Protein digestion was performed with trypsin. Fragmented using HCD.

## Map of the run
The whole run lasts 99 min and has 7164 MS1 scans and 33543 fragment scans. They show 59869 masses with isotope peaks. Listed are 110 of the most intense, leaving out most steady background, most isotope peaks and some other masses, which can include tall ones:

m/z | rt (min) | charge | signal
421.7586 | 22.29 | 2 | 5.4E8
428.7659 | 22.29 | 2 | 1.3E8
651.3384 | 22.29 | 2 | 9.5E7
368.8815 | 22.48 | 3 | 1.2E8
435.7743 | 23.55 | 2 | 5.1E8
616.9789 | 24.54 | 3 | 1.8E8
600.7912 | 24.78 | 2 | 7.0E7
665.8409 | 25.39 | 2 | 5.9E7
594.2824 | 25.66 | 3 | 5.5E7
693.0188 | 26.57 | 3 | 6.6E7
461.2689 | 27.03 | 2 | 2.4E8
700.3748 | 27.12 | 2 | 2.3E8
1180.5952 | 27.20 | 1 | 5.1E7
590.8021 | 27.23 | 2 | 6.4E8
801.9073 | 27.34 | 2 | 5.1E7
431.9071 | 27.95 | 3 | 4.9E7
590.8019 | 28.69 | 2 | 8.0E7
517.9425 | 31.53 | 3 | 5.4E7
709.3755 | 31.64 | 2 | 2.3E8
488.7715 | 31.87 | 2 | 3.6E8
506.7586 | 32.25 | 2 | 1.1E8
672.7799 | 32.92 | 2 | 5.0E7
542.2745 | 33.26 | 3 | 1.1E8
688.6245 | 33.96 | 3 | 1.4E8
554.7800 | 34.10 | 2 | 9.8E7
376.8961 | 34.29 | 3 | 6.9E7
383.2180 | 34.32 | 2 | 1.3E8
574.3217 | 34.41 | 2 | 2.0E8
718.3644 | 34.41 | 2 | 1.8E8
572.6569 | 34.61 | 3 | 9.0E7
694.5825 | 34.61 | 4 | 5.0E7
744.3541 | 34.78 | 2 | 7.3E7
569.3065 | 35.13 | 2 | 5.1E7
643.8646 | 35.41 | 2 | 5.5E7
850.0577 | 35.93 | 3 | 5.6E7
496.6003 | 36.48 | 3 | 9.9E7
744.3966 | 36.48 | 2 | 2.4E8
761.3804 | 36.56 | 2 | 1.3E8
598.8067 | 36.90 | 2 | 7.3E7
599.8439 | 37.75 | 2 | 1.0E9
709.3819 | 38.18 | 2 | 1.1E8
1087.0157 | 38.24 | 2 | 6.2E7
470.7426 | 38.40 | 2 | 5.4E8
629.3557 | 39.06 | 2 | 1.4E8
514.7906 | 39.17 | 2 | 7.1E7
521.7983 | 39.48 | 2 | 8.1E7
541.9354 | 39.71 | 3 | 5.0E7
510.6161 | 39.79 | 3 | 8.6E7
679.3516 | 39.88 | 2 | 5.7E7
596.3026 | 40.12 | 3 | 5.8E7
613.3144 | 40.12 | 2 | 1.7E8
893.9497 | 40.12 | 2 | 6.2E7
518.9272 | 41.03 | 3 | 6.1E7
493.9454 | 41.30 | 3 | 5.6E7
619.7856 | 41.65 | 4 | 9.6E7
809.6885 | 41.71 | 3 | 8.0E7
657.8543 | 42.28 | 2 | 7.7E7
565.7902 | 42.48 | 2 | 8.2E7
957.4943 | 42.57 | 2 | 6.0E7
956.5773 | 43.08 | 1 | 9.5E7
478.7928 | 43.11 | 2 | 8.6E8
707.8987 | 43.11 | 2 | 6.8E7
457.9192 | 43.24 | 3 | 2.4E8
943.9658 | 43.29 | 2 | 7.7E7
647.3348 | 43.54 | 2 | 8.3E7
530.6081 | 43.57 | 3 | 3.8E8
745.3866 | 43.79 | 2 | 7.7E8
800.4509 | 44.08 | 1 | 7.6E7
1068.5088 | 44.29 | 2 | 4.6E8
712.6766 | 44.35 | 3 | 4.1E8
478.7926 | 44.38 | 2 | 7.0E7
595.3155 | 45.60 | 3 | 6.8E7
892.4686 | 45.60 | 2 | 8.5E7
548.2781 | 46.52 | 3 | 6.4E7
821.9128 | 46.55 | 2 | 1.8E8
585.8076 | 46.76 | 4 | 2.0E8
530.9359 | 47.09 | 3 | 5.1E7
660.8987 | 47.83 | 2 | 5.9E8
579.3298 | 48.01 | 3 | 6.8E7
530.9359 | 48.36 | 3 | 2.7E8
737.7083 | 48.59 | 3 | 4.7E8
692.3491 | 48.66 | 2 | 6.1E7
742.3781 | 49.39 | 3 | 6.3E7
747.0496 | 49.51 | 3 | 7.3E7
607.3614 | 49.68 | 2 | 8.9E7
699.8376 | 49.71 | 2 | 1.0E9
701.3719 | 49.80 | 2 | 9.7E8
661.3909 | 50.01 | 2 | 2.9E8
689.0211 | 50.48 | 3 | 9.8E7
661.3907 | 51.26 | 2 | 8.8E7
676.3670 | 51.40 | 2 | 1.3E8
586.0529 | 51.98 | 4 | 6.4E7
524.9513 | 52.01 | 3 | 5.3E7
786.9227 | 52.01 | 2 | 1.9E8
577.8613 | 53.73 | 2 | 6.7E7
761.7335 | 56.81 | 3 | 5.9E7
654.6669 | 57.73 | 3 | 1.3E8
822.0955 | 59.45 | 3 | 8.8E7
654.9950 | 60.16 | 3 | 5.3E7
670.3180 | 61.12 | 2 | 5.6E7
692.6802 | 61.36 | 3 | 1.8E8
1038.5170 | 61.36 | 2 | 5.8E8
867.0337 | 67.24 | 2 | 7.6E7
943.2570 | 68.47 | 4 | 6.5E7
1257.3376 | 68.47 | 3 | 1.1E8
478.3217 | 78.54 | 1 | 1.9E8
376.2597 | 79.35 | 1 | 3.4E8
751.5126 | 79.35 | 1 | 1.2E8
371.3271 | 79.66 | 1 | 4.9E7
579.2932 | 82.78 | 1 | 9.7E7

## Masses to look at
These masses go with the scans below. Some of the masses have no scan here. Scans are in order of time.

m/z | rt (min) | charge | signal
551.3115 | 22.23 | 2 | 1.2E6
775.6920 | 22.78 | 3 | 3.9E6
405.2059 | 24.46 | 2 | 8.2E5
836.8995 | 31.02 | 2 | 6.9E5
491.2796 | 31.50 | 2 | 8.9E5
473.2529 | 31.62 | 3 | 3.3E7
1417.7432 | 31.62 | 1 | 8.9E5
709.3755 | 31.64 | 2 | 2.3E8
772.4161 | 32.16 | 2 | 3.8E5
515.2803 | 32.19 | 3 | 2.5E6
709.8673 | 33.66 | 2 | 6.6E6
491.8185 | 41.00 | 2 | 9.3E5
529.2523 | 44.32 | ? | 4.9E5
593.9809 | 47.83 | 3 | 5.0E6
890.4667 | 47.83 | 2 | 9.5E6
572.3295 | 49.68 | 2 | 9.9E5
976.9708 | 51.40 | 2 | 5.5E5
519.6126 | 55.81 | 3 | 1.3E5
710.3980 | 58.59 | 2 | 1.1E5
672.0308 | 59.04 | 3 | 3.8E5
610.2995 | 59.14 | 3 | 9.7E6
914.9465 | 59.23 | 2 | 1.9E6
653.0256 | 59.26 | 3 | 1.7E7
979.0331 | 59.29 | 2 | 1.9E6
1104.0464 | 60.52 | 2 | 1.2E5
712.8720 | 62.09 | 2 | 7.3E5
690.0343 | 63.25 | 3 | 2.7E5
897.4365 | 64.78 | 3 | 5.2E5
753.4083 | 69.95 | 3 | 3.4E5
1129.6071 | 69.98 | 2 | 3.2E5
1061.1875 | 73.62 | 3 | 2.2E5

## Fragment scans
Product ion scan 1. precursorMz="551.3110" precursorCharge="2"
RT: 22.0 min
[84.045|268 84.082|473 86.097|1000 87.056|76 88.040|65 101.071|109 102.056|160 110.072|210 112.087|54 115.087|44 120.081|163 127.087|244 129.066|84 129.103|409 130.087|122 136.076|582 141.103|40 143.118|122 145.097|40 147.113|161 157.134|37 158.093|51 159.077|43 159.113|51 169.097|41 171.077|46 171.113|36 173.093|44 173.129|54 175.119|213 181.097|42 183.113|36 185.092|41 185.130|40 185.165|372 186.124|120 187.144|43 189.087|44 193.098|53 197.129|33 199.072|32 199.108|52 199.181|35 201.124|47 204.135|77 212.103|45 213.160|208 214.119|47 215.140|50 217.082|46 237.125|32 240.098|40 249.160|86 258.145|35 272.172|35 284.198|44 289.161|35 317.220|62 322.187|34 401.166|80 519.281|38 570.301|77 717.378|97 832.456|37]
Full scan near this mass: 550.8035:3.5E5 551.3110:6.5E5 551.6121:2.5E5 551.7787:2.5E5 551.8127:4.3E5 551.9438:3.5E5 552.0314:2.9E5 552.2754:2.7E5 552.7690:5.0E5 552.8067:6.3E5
Fragment annotation: 147.113 -> y1 +K; 204.135 -> y2 +G; 317.220 -> y3 +L; 519.281 -> y5 +SD; 717.378 -> y7 +PT; 213.160 -> b2 +VL; 284.198 -> b3 +A; 129.103 -> y1-H2O; 130.087 -> y1-NH3; 186.124 -> y2-H2O; 185.165 -> a2; 401.166 -> int. PTSD; 84.082 -> Imm-K-NH3; 86.097 -> Imm-L/I; 88.040 -> Imm-D
Peptide matches:
#1 VLATPTSDLGK (confidence 99%)

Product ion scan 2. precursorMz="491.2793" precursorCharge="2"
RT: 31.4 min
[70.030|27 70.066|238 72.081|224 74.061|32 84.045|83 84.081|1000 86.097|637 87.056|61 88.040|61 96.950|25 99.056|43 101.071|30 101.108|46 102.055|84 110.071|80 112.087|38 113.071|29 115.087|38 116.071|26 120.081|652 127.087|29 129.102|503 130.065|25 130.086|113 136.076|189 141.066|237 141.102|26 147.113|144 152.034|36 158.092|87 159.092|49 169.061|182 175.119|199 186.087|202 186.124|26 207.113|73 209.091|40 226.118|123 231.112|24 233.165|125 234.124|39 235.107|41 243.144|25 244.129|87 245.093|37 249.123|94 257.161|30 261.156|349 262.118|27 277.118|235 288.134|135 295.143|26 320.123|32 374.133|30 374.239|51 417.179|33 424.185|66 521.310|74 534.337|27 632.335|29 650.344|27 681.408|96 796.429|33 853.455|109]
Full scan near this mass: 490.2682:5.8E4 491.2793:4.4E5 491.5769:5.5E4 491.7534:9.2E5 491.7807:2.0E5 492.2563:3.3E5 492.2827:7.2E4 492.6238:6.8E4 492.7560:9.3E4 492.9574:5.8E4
Fragment annotation: 175.119 -> y1 +R; 534.337 -> y4 +FLV; 681.408 -> y5 +F; 796.429 -> y6 +D; 853.455 -> y7 +G; 186.124 -> b2 +KG; 158.092 -> y1-NH3; 257.161 -> y2-NH3; 101.108 -> a1; 320.123 -> int. GDF; 72.081 -> Imm-V; 84.081 -> Imm-K-NH3; 86.097 -> Imm-L/I; 88.040 -> Imm-D; 112.087 -> Imm-R-NH3; 120.081 -> Imm-F
Peptide matches:
#1 KGDFFLVR (confidence 99%)

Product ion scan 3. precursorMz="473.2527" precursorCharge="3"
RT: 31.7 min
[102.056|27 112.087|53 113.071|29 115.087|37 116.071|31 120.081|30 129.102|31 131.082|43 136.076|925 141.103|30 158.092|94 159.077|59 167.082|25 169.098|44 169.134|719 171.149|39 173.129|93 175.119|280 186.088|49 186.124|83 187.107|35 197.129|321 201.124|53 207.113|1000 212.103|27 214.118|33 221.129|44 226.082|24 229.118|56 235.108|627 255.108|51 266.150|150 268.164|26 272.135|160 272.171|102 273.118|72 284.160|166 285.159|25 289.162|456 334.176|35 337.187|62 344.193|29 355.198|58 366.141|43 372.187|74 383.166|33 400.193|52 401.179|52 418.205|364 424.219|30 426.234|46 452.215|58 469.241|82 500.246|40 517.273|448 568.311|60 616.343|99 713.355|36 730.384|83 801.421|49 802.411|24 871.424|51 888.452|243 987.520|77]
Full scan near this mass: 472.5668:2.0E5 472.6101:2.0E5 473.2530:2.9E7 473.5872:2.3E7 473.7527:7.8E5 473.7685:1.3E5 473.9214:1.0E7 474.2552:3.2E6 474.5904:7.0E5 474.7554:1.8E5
Fragment annotation: 175.119 -> y1 +R; 289.162 -> y2 +N; 418.205 -> y3 +E; 517.273 -> y4 +V; 616.343 -> y5 +V; 730.384 -> y6 +N; 801.421 -> y7 +A; 888.452 -> y8 +S; 987.520 -> y9 +V; 235.108 -> b2 +AY; 334.176 -> b3 +V; 802.411 -> b8; 158.092 -> y1-NH3; 272.135 -> y2-NH3; 400.193 -> y3-H2O; 401.179 -> y3-NH3; 500.246 -> y4-NH3; 713.355 -> y6-NH3; 871.424 -> y8-NH3; 207.113 -> a2; 131.082 -> int. SA-CO; 159.077 -> int. SA; 169.098 -> int. VS-H2O; 169.134 -> int. VP-CO; 186.088 -> int. AN; 186.124 -> int. NV-CO; 187.107 -> int. VS; 197.129 -> int. VP; 201.124 -> int. VE-CO; 214.118 -> int. NV; 229.118 -> int. VE; 255.108 -> int. SAN-H2O; 266.150 -> int. PVS-H2O; 273.118 -> int. SAN; 284.160 -> int. PVS; 355.198 -> int. PVSA; 372.187 -> int. VSAN; 469.241 -> int. PVSAN; 568.311 -> int. PVSANV; 102.056 -> Imm-E; 112.087 -> Imm-R-NH3; 136.076 -> Imm-Y
Peptide matches:
#1 AYVPVSANVVENR (confidence 99%)

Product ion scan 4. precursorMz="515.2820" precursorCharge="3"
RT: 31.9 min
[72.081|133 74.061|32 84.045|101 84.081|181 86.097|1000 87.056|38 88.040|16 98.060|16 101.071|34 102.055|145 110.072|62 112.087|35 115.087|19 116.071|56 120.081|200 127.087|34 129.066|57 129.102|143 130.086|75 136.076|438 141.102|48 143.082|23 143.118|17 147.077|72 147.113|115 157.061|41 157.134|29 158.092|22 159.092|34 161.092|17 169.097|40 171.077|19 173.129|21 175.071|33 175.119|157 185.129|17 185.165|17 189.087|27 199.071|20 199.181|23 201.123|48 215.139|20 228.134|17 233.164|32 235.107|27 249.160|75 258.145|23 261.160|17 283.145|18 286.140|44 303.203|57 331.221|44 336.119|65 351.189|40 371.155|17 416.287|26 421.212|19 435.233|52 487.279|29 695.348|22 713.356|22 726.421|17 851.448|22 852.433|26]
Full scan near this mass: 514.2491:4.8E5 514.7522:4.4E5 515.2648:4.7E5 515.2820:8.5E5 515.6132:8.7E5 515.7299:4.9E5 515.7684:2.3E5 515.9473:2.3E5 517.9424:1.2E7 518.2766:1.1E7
Fragment annotation: 175.119 -> y1 +R; 331.221 -> y2 +R; 351.189 -> y6++; 435.233 -> y8++ +PA; 158.092 -> y1-NH3; 851.448 -> y8-H2O; 852.433 -> y8-NH3; 249.160 -> a2; 141.102 -> int. PA-CO; 169.097 -> int. PA; 286.140 -> int. GDI; 336.119 -> int. YGD; 371.155 -> int. PASD; 86.097 -> Imm-L/I; 88.040 -> Imm-D; 112.087 -> Imm-R-NH3; 136.076 -> Imm-Y
Peptide matches:
#1 IYGDIIPAPASDRR (confidence 85%)
#2 other (confidence 15%)

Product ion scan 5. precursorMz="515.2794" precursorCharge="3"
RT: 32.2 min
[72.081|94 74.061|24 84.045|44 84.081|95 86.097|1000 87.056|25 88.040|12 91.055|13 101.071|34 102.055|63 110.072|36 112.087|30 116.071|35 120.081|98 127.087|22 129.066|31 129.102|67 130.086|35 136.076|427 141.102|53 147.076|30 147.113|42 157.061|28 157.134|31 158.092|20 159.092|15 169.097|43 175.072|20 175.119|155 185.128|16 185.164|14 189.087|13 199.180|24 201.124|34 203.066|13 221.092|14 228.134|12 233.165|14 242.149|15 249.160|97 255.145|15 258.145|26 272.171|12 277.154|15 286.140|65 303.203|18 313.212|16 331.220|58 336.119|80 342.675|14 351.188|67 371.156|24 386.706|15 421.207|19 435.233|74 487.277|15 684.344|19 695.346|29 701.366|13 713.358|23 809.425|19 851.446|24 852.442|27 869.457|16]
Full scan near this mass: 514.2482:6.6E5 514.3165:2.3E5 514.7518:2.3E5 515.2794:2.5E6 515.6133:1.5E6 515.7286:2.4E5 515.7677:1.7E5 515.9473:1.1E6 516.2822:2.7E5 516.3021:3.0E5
Same precursor as scan 4 and at about the same time. Recurring here: that scan's y1, y2, y6++ and y8++.
Fragment annotation: 175.119 -> y1 +R; 331.220 -> y2 +R; 701.366 -> y6; 351.188 -> y6++; 386.706 -> y7++ +A; 869.457 -> y8 +P; 435.233 -> y8++; 277.154 -> b2 +IY; 158.092 -> y1-NH3; 313.212 -> y2-H2O; 684.344 -> y6-NH3; 342.675 -> y6-NH3++; 851.446 -> y8-H2O; 249.160 -> a2; 141.102 -> int. PA-CO; 169.097 -> int. PA; 175.072 -> int. SD-CO; 203.066 -> int. SD; 221.092 -> int. YG; 286.140 -> int. GDI; 336.119 -> int. YGD; 371.156 -> int. PASD; 86.097 -> Imm-L/I; 88.040 -> Imm-D; 112.087 -> Imm-R-NH3; 136.076 -> Imm-Y
Peptide matches:
#1 IYGDIIPAPASDRR (confidence 90%)

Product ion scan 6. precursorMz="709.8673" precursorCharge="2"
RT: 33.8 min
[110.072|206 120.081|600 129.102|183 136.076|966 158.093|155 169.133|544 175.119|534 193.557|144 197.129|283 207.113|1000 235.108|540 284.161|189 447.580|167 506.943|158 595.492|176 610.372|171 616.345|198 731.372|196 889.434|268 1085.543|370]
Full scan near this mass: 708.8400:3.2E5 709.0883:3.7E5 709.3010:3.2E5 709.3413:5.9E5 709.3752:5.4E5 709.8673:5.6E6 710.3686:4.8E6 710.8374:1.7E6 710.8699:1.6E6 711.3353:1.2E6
Against scan 3, the neutral mass is about 0.98 Da heavier. Recurring here: scan 3's b2, y1 and y5. Shifted by that mass: scan 3's y6 to 731.372, y8 to 889.434.
Fragment annotation: 175.119 -> y1 +R; 616.345 -> y5; 731.372 -> y6 +N(+0.98); 889.434 -> y8 +SA; 1085.543 -> y10 +PV; 235.108 -> b2 +AY; 158.093 -> y1-NH3; 207.113 -> a2; 169.133 -> int. VP-CO; 197.129 -> int. VP; 284.161 -> int. PVS; 136.076 -> Imm-Y
Peptide matches:
#1 AYVPVSAN(+0.98)VVENR (confidence 75%)
#2 AYVPVSANVVEN(+0.98)R (confidence 25%)
The doubt is over which residue is modified.

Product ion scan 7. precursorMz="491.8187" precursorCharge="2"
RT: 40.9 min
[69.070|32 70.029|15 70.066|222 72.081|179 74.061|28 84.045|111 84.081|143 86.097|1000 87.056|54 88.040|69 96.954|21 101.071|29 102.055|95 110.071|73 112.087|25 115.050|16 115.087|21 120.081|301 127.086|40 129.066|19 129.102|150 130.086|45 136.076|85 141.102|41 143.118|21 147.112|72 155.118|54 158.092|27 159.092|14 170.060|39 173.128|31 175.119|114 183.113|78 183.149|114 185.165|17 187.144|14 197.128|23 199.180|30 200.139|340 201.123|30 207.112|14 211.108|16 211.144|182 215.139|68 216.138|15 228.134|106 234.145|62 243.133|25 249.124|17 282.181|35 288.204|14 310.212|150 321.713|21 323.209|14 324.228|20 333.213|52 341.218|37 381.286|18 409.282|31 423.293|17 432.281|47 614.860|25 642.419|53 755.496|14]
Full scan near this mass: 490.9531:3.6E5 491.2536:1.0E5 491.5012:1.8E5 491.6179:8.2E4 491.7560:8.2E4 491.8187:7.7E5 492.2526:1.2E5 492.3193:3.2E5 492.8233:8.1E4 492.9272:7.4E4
Fragment annotation: 147.112 -> y1 +K; 234.145 -> y2 +S; 333.213 -> y3 +V; 432.281 -> y4 +V; 642.419 -> y6 +PI; 321.713 -> y6++; 755.496 -> y7 +L; 228.134 -> b2 +NL; 341.218 -> b3 +L; 129.102 -> y1-H2O; 130.086 -> y1-NH3; 211.108 -> b2-NH3; 323.209 -> b3-H2O; 87.056 -> a1; 200.139 -> a2; 183.149 -> int. LP-CO; 211.144 -> int. LP; 310.212 -> int. PIV; 324.228 -> int. LLP; 409.282 -> int. PIVV; 423.293 -> int. LPIV; 70.066 -> Imm-P; 72.081 -> Imm-V; 84.081 -> Imm-K-NH3; 86.097 -> Imm-L/I
Peptide matches:
#1 NLLPIVVSK (confidence 99%)

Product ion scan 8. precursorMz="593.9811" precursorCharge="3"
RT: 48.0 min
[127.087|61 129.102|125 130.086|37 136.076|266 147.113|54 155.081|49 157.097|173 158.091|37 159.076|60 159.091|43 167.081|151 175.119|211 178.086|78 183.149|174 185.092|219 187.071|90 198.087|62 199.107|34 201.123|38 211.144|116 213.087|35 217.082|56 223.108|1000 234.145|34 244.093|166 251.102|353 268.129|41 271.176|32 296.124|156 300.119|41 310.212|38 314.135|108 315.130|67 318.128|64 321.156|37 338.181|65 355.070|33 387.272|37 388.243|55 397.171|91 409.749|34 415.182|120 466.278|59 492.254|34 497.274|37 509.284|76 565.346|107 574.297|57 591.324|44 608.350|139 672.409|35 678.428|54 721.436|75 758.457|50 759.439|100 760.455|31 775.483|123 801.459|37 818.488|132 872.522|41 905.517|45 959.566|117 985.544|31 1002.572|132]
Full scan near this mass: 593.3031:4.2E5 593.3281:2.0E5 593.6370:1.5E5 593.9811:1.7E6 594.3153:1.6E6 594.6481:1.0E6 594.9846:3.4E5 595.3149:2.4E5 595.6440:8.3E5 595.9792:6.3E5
Fragment annotation: 175.119 -> y1 +R; 338.181 -> y2 +Y; 509.284 -> y3 +K(+43.01); 608.350 -> y4 +V; 721.436 -> y5 +L; 818.488 -> y6 +P; 409.749 -> y6++; 905.517 -> y7 +S; 1002.572 -> y8 +P; 251.102 -> b2 +SY; 158.091 -> y1-NH3; 321.156 -> y2-NH3; 492.254 -> y3-NH3; 591.324 -> y4-NH3; 801.459 -> y6-NH3; 985.544 -> y8-NH3; 223.108 -> a2; 157.097 -> int. PS-CO; 167.081 -> int. PS-H2O; 183.149 -> int. LP-CO; 185.092 -> int. PS; 199.107 -> int. TP; 211.144 -> int. LP; 217.082 -> int. SE; 271.176 -> int. VK(+43.01); 296.124 -> int. PSE-H2O; 300.119 -> int. SET-H2O; 310.212 -> int. PLV; 314.135 -> int. PSE; 318.128 -> int. SET; 415.182 -> int. PSET; 136.076 -> Imm-Y
Peptide matches:
#1 SYLPSETPSPLVK(+43.01)YR (confidence 90%)

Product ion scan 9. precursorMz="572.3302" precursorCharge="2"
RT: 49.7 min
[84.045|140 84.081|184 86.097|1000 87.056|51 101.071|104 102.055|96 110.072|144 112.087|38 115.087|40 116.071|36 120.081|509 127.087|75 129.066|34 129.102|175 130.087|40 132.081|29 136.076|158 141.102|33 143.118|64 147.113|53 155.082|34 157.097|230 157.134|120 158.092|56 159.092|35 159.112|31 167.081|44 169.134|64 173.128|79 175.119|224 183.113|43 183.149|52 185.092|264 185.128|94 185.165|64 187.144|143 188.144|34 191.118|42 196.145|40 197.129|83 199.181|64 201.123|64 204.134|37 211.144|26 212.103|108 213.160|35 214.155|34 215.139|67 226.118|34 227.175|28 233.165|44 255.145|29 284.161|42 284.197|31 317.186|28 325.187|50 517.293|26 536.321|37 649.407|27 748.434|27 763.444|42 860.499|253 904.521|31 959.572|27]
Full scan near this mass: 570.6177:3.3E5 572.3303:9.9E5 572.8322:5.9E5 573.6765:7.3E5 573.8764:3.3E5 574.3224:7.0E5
Fragment annotation: 175.119 -> y1 +R; 536.321 -> y4 +TLF; 649.407 -> y5 +L; 763.444 -> y6 +N; 860.499 -> y7 +P; 959.572 -> y8 +V; 185.092 -> b2 +SP; 284.161 -> b3 +V; 158.092 -> y1-NH3; 167.081 -> b2-H2O; 157.097 -> a2; 169.134 -> int. PV-CO; 187.144 -> int. LT-CO; 197.129 -> int. PV; 212.103 -> int. PN; 215.139 -> int. LT; 325.187 -> int. PNL; 86.097 -> Imm-L/I; 87.056 -> Imm-N; 112.087 -> Imm-R-NH3; 120.081 -> Imm-F
Peptide matches:
#1 SPVPNLTLFR (confidence 99%)

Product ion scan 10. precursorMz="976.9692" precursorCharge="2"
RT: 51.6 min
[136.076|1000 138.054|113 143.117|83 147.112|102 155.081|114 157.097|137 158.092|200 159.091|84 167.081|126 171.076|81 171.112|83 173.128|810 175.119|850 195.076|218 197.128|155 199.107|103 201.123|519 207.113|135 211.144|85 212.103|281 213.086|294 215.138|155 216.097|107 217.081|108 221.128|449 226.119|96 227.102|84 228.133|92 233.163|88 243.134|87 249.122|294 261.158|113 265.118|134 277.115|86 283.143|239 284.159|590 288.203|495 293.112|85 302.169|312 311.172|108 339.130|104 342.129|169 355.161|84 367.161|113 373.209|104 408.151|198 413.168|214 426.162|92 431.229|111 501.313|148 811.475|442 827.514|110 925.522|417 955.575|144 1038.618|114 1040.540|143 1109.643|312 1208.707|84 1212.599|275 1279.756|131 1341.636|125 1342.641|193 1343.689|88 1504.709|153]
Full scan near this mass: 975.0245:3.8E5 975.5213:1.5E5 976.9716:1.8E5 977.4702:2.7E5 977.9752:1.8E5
Fragment annotation: 175.119 -> y1 +R; 288.203 -> y2 +L; 501.313 -> y4 +NV; 811.475 -> y7 +PNV; 925.522 -> y8 +N; 1040.540 -> y9 +D; 1212.599 -> y11 +GD; 1341.636 -> y12 +E; 1504.709 -> y13 +Y; 201.123 -> b2 +SI; 302.169 -> b3 +T; 158.092 -> y1-NH3; 284.159 -> b3-H2O; 431.229 -> b4-H2O; 173.128 -> a2; 197.128 -> int. IT-H2O; 212.103 -> int. NP; 215.138 -> int. IT; 221.128 -> int. TF-CO; 249.122 -> int. TF; 265.118 -> int. YE-CO; 293.112 -> int. YE; 311.172 -> int. PNV; 136.076 -> Imm-Y; 1342.641 -> y12 isotope
Peptide matches:
#1 SITFYEGDDNPNVNVLR (confidence 99%)

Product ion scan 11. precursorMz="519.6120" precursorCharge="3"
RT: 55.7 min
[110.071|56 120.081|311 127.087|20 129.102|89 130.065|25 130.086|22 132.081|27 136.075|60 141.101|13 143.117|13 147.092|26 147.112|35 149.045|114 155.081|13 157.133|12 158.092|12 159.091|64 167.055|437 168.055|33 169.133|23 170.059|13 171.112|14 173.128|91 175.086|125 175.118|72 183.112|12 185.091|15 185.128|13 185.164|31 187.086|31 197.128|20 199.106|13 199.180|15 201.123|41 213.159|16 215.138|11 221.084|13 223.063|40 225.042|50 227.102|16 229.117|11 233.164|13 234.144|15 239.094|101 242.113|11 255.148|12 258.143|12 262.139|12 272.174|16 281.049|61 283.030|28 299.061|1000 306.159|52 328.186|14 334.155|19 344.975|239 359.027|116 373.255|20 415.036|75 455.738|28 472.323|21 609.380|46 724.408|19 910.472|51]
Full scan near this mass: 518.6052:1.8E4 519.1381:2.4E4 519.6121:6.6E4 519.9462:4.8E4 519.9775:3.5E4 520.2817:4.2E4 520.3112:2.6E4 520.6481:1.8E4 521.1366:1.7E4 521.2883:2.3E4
Fragment annotation: 175.118 -> y1 +R; 373.255 -> y3 +VV; 472.323 -> y4 +V; 609.380 -> y5 +H; 724.408 -> y6 +D; 910.472 -> y8 +GE; 455.738 -> y8++; 334.155 -> b2 +FW; 158.092 -> y1-NH3; 306.159 -> a2; 110.071 -> Imm-H; 120.081 -> Imm-F; 159.091 -> Imm-W
Peptide matches:
#1 FWLSIGEDHVVVR (confidence 99%)

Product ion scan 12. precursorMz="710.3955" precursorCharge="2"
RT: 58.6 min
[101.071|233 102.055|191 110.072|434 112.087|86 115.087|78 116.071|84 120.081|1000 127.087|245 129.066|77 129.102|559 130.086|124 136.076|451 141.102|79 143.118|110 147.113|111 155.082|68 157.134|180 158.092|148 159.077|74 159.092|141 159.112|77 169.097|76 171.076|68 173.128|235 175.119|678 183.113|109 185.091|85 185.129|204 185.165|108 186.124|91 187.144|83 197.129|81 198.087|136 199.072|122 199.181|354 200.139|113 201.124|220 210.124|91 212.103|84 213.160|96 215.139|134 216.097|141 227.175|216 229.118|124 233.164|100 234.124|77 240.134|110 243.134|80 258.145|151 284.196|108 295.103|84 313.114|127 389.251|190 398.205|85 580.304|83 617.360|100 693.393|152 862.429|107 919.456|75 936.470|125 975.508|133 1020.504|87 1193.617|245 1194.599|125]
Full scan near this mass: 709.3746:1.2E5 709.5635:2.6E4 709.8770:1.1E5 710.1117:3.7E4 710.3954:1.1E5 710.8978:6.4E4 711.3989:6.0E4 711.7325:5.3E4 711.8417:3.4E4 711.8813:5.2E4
Fragment annotation: 175.119 -> y1 +R; 580.304 -> y4 +EYL; 693.393 -> y5 +I; 936.470 -> y7 +QD; 1193.617 -> y10 +SGL; 227.175 -> b2 +IL; 158.092 -> y1-NH3; 919.456 -> y7-NH3; 199.181 -> a2; 240.134 -> int. LSG-H2O; 258.145 -> int. LSG; 101.071 -> Imm-Q; 102.055 -> Imm-E; 112.087 -> Imm-R-NH3; 136.076 -> Imm-Y
Peptide matches:
#1 ILSGLQDIEYLR (confidence 90%)

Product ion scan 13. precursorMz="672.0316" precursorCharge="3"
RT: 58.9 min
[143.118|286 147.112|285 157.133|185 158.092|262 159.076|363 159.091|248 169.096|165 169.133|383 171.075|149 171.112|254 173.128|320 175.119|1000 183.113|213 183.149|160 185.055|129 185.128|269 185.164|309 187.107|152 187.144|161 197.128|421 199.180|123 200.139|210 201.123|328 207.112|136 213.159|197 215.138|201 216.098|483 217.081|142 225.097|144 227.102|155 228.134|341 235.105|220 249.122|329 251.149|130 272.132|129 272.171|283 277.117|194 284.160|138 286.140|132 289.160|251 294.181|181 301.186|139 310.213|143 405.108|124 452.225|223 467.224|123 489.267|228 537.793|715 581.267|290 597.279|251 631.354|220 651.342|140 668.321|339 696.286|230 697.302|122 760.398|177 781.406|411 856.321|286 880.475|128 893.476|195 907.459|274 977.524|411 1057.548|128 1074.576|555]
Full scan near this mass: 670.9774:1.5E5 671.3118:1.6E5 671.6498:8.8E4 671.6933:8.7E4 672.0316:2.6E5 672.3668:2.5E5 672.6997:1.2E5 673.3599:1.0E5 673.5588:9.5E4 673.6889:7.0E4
Fragment annotation: 175.119 -> y1 +R; 597.279 -> y5; 668.321 -> y6 +A; 781.406 -> y7 +L; 880.475 -> y8 +V; 977.524 -> y9 +P; 489.267 -> y9++; 1074.576 -> y10 +P; 537.793 -> y10++; 159.076 -> b2 +TG; 216.098 -> b3 +G; 158.092 -> y1-NH3; 1057.548 -> y10-NH3; 228.134 -> int. GGL; 286.140 -> int. LGD; 294.181 -> int. PPV; 310.213 -> int. PVL
Peptide matches:
#1 TGGLGDVLGGLPPVLAGNGH(+57.02)R (confidence 35%)
#2 other (confidence 65%)

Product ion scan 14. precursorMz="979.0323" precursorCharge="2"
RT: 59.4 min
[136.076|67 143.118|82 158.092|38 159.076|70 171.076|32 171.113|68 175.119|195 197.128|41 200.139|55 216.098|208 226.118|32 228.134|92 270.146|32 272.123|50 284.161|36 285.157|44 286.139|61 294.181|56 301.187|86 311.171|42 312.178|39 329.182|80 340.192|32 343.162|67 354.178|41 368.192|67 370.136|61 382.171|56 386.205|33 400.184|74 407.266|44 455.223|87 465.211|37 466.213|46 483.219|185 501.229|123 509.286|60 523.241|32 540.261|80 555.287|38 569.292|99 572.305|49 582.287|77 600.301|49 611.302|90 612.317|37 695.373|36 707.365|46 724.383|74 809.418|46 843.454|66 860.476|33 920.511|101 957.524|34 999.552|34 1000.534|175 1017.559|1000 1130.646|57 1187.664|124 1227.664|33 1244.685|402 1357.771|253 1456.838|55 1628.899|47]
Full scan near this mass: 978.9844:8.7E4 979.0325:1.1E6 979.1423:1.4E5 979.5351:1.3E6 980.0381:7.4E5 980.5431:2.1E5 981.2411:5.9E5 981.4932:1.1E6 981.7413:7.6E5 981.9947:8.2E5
Fragment annotation: 175.119 -> y1 +R; 312.178 -> y2 +H; 540.261 -> y5 +GNG; 611.302 -> y6 +A; 724.383 -> y7 +L; 920.511 -> y9 +PV; 1017.559 -> y10 +P; 509.286 -> y10++; 1130.646 -> y11 +L; 1187.664 -> y12 +G; 1244.685 -> y13 +G; 1357.771 -> y14 +L; 1456.838 -> y15 +V; 1628.899 -> y17 +GD; 159.076 -> b2 +TG; 216.098 -> b3 +G; 329.182 -> b4 +L; 386.205 -> b5 +G; 501.229 -> b6 +D; 600.301 -> b7 +V; 158.092 -> y1-NH3; 466.213 -> y4-NH3; 523.241 -> y5-NH3; 707.365 -> y7-NH3; 1000.534 -> y10-NH3; 1227.664 -> y13-NH3; 311.171 -> b4-H2O; 368.192 -> b5-H2O; 483.219 -> b6-H2O; 582.287 -> b7-H2O; 695.373 -> b8-H2O; 809.418 -> b10-H2O; 301.187 -> a4; 572.305 -> a7; 143.118 -> int. GL-CO; 171.113 -> int. GL; 197.128 -> int. PV; 228.134 -> int. GGL; 272.123 -> int. GDV; 285.157 -> int. GGLG; 286.139 -> int. LGD; 294.181 -> int. PPV; 343.162 -> int. GLGD; 407.266 -> int. LPPV
Peptide matches:
#1 TGGLGDVLGGLPPVLAGNGHR (confidence 99%)

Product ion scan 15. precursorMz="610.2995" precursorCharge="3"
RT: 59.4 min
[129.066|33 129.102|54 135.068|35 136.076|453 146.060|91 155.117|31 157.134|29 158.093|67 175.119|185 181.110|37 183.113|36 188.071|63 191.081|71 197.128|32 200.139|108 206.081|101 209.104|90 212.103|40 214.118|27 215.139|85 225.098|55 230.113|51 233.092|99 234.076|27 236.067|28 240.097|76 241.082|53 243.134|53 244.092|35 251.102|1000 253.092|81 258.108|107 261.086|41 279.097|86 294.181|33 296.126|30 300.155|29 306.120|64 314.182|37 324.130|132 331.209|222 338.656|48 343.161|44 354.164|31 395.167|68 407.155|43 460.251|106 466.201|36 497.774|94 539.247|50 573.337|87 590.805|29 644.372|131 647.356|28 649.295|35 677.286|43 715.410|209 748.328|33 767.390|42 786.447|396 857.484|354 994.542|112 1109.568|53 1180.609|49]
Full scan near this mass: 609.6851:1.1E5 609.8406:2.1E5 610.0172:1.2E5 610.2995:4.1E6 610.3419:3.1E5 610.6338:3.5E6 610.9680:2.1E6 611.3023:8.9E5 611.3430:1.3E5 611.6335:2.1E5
Fragment annotation: 175.119 -> y1 +R; 331.209 -> y3 +GV; 460.251 -> y4 +E; 573.337 -> y5 +L; 644.372 -> y6 +A; 715.410 -> y7 +A; 786.447 -> y8 +A; 857.484 -> y9 +A; 994.542 -> y10 +H; 497.774 -> y10++; 1109.568 -> y11 +D; 1180.609 -> y12 +A; 590.805 -> y12++; 279.097 -> b2 +DY; 407.155 -> b3 +Q; 158.093 -> y1-NH3; 314.182 -> y3-NH3; 767.390 -> y15-NH3++; 261.086 -> b2-H2O; 251.102 -> a2; 181.110 -> int. HA-CO; 209.104 -> int. HA; 214.118 -> int. AAA; 215.139 -> int. EI-CO; 225.098 -> int. DH-CO; 230.113 -> int. QE-CO; 240.097 -> int. QE-H2O; 243.134 -> int. EI; 253.092 -> int. DH; 258.108 -> int. QE; 300.155 -> int. IAD; 324.130 -> int. ADH; 395.167 -> int. ADHA; 136.076 -> Imm-Y
Peptide matches:
#1 DYQEIADHAAAALEGVR (confidence 99%)

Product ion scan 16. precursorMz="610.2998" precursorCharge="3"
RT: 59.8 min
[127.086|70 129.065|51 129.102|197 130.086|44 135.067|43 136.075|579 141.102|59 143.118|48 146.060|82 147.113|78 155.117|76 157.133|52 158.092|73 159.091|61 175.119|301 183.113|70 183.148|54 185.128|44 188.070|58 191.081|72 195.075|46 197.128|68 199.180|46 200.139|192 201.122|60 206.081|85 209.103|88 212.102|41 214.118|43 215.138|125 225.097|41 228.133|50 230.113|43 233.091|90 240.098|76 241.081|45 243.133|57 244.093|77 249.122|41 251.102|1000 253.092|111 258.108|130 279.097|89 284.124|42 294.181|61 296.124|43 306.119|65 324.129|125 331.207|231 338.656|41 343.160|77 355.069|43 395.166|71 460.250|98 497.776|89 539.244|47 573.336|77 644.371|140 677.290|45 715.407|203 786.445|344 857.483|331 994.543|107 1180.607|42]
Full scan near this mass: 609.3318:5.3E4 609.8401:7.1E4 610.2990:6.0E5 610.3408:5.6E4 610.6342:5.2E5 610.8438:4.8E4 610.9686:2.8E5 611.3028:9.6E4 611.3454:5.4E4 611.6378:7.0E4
Same precursor as scan 15 and at about the same time. Shared peaks include that scan's y5, y6, y7, y8, y9, y10, y10++ and y12.
Fragment annotation: 175.119 -> y1 +R; 331.207 -> y3 +GV; 460.250 -> y4 +E; 573.336 -> y5 +L; 644.371 -> y6 +A; 715.407 -> y7 +A; 786.445 -> y8 +A; 857.483 -> y9 +A; 994.543 -> y10 +H; 497.776 -> y10++; 1180.607 -> y12 +AD; 279.097 -> b2 +DY; 158.092 -> y1-NH3; 251.102 -> a2; 157.133 -> int. IA-CO; 185.128 -> int. IA; 209.103 -> int. HA; 214.118 -> int. AAA; 215.138 -> int. EI-CO; 225.097 -> int. DH-CO; 230.113 -> int. QE-CO; 240.098 -> int. QE-H2O; 243.133 -> int. EI; 253.092 -> int. DH; 258.108 -> int. QE; 324.129 -> int. ADH; 395.166 -> int. ADHA; 136.075 -> Imm-Y
Peptide matches:
#1 DYQEIADHAAAALEGVR (confidence 99%)

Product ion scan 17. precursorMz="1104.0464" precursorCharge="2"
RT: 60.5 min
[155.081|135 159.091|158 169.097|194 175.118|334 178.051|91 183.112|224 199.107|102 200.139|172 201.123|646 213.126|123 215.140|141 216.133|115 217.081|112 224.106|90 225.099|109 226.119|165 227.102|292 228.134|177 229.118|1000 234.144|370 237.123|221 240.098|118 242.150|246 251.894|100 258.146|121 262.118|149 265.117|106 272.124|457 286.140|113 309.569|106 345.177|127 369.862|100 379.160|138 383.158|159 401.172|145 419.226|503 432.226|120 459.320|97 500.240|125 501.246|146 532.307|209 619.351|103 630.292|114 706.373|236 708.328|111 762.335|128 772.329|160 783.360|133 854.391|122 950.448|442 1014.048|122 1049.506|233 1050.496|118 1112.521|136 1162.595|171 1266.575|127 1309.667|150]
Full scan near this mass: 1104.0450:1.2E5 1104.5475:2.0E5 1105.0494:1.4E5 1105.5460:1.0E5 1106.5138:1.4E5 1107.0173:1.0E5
Fragment annotation: 234.144 -> y2 +SK; 419.226 -> y4 +GQ; 532.307 -> y5 +L; 619.351 -> y6 +S; 706.373 -> y7 +S; 950.448 -> y9 +DE; 1049.506 -> y10 +V; 1162.595 -> y11 +L; 1309.667 -> y12 +F; 229.118 -> b2 +VE; 500.240 -> b5 +VGD; 216.133 -> y2-H2O; 345.177 -> y3-NH3; 201.123 -> a2; 217.081 -> int. ES; 258.146 -> int. SLG; 262.118 -> int. NF; 272.124 -> int. VGD; 286.140 -> int. EVG
Peptide matches:
#1 VEVGDLGNNFLVDESSLGQSK (confidence 99%)

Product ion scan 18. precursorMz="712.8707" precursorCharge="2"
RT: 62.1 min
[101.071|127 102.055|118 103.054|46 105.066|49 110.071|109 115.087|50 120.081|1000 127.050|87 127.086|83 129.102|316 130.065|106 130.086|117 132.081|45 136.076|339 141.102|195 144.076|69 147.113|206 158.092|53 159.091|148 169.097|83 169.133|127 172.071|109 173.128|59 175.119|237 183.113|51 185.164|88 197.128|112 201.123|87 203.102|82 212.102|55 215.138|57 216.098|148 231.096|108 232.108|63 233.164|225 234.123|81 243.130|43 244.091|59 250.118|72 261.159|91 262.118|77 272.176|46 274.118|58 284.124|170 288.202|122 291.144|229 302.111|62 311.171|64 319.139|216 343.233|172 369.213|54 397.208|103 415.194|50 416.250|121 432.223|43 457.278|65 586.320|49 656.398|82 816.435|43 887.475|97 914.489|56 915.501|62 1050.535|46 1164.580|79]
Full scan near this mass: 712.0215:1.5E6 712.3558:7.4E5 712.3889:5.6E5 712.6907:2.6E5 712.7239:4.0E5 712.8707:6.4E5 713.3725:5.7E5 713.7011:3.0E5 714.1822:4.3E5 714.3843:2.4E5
Fragment annotation: 175.119 -> y1 +R; 288.202 -> y2 +L; 816.435 -> y6; 887.475 -> y7 +A; 1050.535 -> y8 +Y; 1164.580 -> y9 +N; 261.159 -> b2 +LF; 158.092 -> y1-NH3; 233.164 -> a2; 415.194 -> int. WEV; 102.055 -> Imm-E; 120.081 -> Imm-F; 136.076 -> Imm-Y; 159.091 -> Imm-W
Peptide matches:
#1 LFNYANWEVLR (confidence 99%)

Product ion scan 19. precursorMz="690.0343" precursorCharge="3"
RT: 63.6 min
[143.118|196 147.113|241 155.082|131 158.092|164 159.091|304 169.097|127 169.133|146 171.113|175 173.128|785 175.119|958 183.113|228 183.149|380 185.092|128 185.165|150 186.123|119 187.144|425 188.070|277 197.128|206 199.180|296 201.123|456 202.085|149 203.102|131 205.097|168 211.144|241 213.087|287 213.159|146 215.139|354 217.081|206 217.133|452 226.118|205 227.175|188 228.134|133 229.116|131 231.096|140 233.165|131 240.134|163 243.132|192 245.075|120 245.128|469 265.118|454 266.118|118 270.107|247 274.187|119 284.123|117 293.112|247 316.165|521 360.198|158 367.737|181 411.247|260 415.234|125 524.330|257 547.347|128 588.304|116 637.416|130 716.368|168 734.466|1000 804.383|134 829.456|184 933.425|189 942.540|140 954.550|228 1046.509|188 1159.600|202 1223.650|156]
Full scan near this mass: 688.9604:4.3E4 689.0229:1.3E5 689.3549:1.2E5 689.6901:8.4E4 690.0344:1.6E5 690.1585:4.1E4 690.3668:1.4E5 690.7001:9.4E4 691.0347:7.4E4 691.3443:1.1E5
Fragment annotation: 175.119 -> y1 +R; 274.187 -> y2 +V; 411.247 -> y3 +H; 524.330 -> y4 +I; 637.416 -> y5 +L; 734.466 -> y6 +P; 367.737 -> y6++; 954.550 -> y8 +GY; 1223.650 -> y11 +GPD; 201.123 -> b2 +SL; 158.092 -> y1-NH3; 183.113 -> b2-H2O; 173.128 -> a2; 270.107 -> int. GPD; 284.123 -> int. EGP; 316.165 -> int. PFA; 415.234 -> int. PFAV
Peptide matches:
#1 SLPFAVTEGPDGYPLIHVR (confidence 99%)

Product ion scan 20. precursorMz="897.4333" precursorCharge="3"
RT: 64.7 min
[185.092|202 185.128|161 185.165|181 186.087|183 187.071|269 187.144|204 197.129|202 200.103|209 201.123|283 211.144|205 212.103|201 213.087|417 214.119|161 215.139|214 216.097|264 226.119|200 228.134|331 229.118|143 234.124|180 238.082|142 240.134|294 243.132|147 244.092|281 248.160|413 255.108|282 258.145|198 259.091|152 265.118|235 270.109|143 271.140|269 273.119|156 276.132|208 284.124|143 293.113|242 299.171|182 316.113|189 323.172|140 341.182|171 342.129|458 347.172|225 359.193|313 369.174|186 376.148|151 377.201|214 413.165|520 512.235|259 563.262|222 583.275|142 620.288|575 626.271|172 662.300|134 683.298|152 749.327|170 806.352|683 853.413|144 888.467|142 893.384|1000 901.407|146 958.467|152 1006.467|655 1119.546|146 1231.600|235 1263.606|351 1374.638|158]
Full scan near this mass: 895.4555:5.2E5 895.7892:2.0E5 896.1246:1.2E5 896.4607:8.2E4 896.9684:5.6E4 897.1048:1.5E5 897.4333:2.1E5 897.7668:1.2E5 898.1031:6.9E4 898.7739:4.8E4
Fragment annotation: 248.160 -> y2 +TK; 377.201 -> y3 +E; 563.262 -> y5 +GE; 620.288 -> y6 +G; 749.327 -> y7 +E; 806.352 -> y8 +G; 893.384 -> y9 +S; 1006.467 -> y10 +L; 1119.546 -> y11 +I; 1263.606 -> y13 +GS; 271.140 -> b3 +GVN; 683.298 -> b7; 853.413 -> b9 +VA; 359.193 -> y3-H2O; 1374.638 -> y14-NH3; 200.103 -> int. GAA; 240.134 -> int. GSI-H2O; 244.092 -> int. GEG; 255.108 -> int. QGS-H2O; 258.145 -> int. GSI; 273.119 -> int. QGS; 276.132 -> int. AFG; 299.171 -> int. AVQ; 316.113 -> int. DEA; 342.129 -> int. PDE; 347.172 -> int. AFGA; 413.165 -> int. PDEA; 512.235 -> int. PDEAV; 583.275 -> int. PDEAVA
Peptide matches:
#1 GVNPDEAVAFGAAVQGSILSGEGGEETK with an M+1 precursor (confidence 50%)
#2 GVNPDEAVAFGAAVQ(+0.98)GSILSGEGGEETK (confidence 40%)
The extra dalton could be deamidation or an isotope peak.

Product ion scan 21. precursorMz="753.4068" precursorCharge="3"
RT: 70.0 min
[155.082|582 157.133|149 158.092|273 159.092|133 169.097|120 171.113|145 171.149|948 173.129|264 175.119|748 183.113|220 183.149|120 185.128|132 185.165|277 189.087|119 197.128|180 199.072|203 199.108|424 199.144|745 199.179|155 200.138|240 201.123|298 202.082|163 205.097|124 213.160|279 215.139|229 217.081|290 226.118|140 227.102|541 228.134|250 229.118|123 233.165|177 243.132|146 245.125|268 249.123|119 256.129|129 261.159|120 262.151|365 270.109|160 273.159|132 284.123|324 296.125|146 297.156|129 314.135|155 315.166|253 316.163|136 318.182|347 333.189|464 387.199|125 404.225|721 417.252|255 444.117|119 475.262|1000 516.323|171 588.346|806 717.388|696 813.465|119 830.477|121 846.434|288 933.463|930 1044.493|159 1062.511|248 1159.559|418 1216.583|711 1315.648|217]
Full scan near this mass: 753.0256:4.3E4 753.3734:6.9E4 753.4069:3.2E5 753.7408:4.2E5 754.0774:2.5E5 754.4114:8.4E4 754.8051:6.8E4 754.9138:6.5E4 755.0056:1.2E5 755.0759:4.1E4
Fragment annotation: 175.119 -> y1 +R; 262.151 -> y2 +S; 333.189 -> y3 +A; 404.225 -> y4 +A; 475.262 -> y5 +A; 588.346 -> y6 +L; 717.388 -> y7 +E; 846.434 -> y8 +E; 933.463 -> y9 +S; 1062.511 -> y10 +E; 1159.559 -> y11 +P; 1216.583 -> y12 +G; 1315.648 -> y13 +V; 199.144 -> b2 +VV; 516.323 -> b5 +LGF; 830.477 -> b8 +LNS; 158.092 -> y1-NH3; 245.125 -> y2-NH3; 316.163 -> y3-NH3; 387.199 -> y4-NH3; 1044.493 -> y10-H2O; 171.149 -> a2; 155.082 -> int. GP; 157.133 -> int. LA-CO; 171.113 -> int. LG; 173.129 -> int. SL-CO; 183.113 -> int. SL-H2O; 185.128 -> int. LA; 185.165 -> int. VL-CO; 189.087 -> int. ES-CO; 199.072 -> int. ES-H2O; 199.108 -> int. PE-CO; 200.138 -> int. LN-CO; 201.123 -> int. SL; 202.082 -> int. NS; 205.097 -> int. GF; 213.160 -> int. VL; 215.139 -> int. EL-CO; 217.081 -> int. ES; 227.102 -> int. PE; 228.134 -> int. LN; 233.165 -> int. FL-CO; 243.132 -> int. EL; 261.159 -> int. FL; 284.123 -> int. GPE; 296.125 -> int. PES-H2O; 297.156 -> int. LNS-H2O; 314.135 -> int. PES; 315.166 -> int. LNS; 318.182 -> int. LGF; 417.252 -> int. VLGF
Peptide matches:
#1 VVLGFLNSLVGPESEELAAASR (confidence 99%)

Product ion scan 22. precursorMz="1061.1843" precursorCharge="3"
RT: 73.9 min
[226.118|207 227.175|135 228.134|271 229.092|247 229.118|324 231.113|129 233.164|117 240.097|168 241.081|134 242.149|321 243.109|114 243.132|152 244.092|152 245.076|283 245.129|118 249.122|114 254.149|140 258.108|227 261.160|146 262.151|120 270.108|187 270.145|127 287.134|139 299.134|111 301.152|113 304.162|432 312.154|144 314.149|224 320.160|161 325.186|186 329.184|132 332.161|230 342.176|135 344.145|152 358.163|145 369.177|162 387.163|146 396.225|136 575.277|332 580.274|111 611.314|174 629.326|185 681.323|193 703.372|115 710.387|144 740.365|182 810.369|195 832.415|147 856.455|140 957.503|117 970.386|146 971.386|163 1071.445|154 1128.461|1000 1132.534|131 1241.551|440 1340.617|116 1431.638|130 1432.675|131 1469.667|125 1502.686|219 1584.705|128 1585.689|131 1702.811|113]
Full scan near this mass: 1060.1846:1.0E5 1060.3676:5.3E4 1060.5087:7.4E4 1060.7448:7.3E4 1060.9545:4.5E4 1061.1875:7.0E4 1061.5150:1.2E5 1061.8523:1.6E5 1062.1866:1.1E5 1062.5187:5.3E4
Fragment annotation: 304.162 -> y2 +ER; 580.274 -> y4 +FE; 681.323 -> y5 +T; 810.369 -> y6 +E; 1071.445 -> y8 +TC(+57.02); 1128.461 -> y9 +G; 1241.551 -> y10 +L; 1340.617 -> y11 +V; 1469.667 -> y12 +E; 242.149 -> b3 +VAA; 629.326 -> b8; 856.455 -> b10 +VQ; 957.503 -> b11 +T; 287.134 -> y2-NH3; 332.161 -> y5-H2O++; 396.225 -> b5-H2O; 611.314 -> b8-H2O; 710.387 -> b9-H2O; 301.152 -> int. SVN; 329.184 -> int. TVQ; 342.176 -> int. NNI; 344.145 -> int. DEV; 358.163 -> int. IDE
Peptide matches:
#1 VAAATGGTVQTSVNNIIDEVLGTC(+57.02)ETFEER (confidence 99%)

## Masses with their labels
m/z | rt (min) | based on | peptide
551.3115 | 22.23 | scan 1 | VLATPTSDLGK
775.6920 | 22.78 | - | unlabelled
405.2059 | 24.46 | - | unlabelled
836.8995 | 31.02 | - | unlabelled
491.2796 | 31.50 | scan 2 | KGDFFLVR
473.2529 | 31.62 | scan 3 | AYVPVSANVVENR
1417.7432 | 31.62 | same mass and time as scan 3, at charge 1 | AYVPVSANVVENR
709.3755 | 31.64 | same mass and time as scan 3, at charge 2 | AYVPVSANVVENR
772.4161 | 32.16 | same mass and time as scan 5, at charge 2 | IYGDIIPAPASDRR
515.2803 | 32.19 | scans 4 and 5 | IYGDIIPAPASDRR
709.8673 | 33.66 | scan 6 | AYVPVSAN(+0.98)VVENR (site uncertain)
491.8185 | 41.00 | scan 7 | NLLPIVVSK
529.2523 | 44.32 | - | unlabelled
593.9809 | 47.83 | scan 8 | SYLPSETPSPLVK(+43.01)YR
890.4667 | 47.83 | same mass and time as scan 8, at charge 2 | SYLPSETPSPLVK(+43.01)YR
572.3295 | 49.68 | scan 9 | SPVPNLTLFR
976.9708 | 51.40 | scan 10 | SITFYEGDDNPNVNVLR
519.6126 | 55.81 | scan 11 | FWLSIGEDHVVVR
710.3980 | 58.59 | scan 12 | ILSGLQDIEYLR
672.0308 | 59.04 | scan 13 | TGGLGDVLGGLPPVLAGNGH(+57.02)R (only a guess)
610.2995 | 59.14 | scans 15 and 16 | DYQEIADHAAAALEGVR
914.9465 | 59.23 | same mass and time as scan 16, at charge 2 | DYQEIADHAAAALEGVR
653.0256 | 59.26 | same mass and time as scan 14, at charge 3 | TGGLGDVLGGLPPVLAGNGHR
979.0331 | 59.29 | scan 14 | TGGLGDVLGGLPPVLAGNGHR
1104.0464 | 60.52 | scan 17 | VEVGDLGNNFLVDESSLGQSK
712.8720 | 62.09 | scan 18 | LFNYANWEVLR
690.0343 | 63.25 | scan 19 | SLPFAVTEGPDGYPLIHVR
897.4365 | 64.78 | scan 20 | GVNPDEAVAFGAAVQGSILSGEGGEETK with an M+1 precursor (uncertain)
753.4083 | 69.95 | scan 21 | VVLGFLNSLVGPESEELAAASR
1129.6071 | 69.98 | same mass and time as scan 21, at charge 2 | VVLGFLNSLVGPESEELAAASR
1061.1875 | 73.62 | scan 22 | VAAATGGTVQTSVNNIIDEVLGTC(+57.02)ETFEER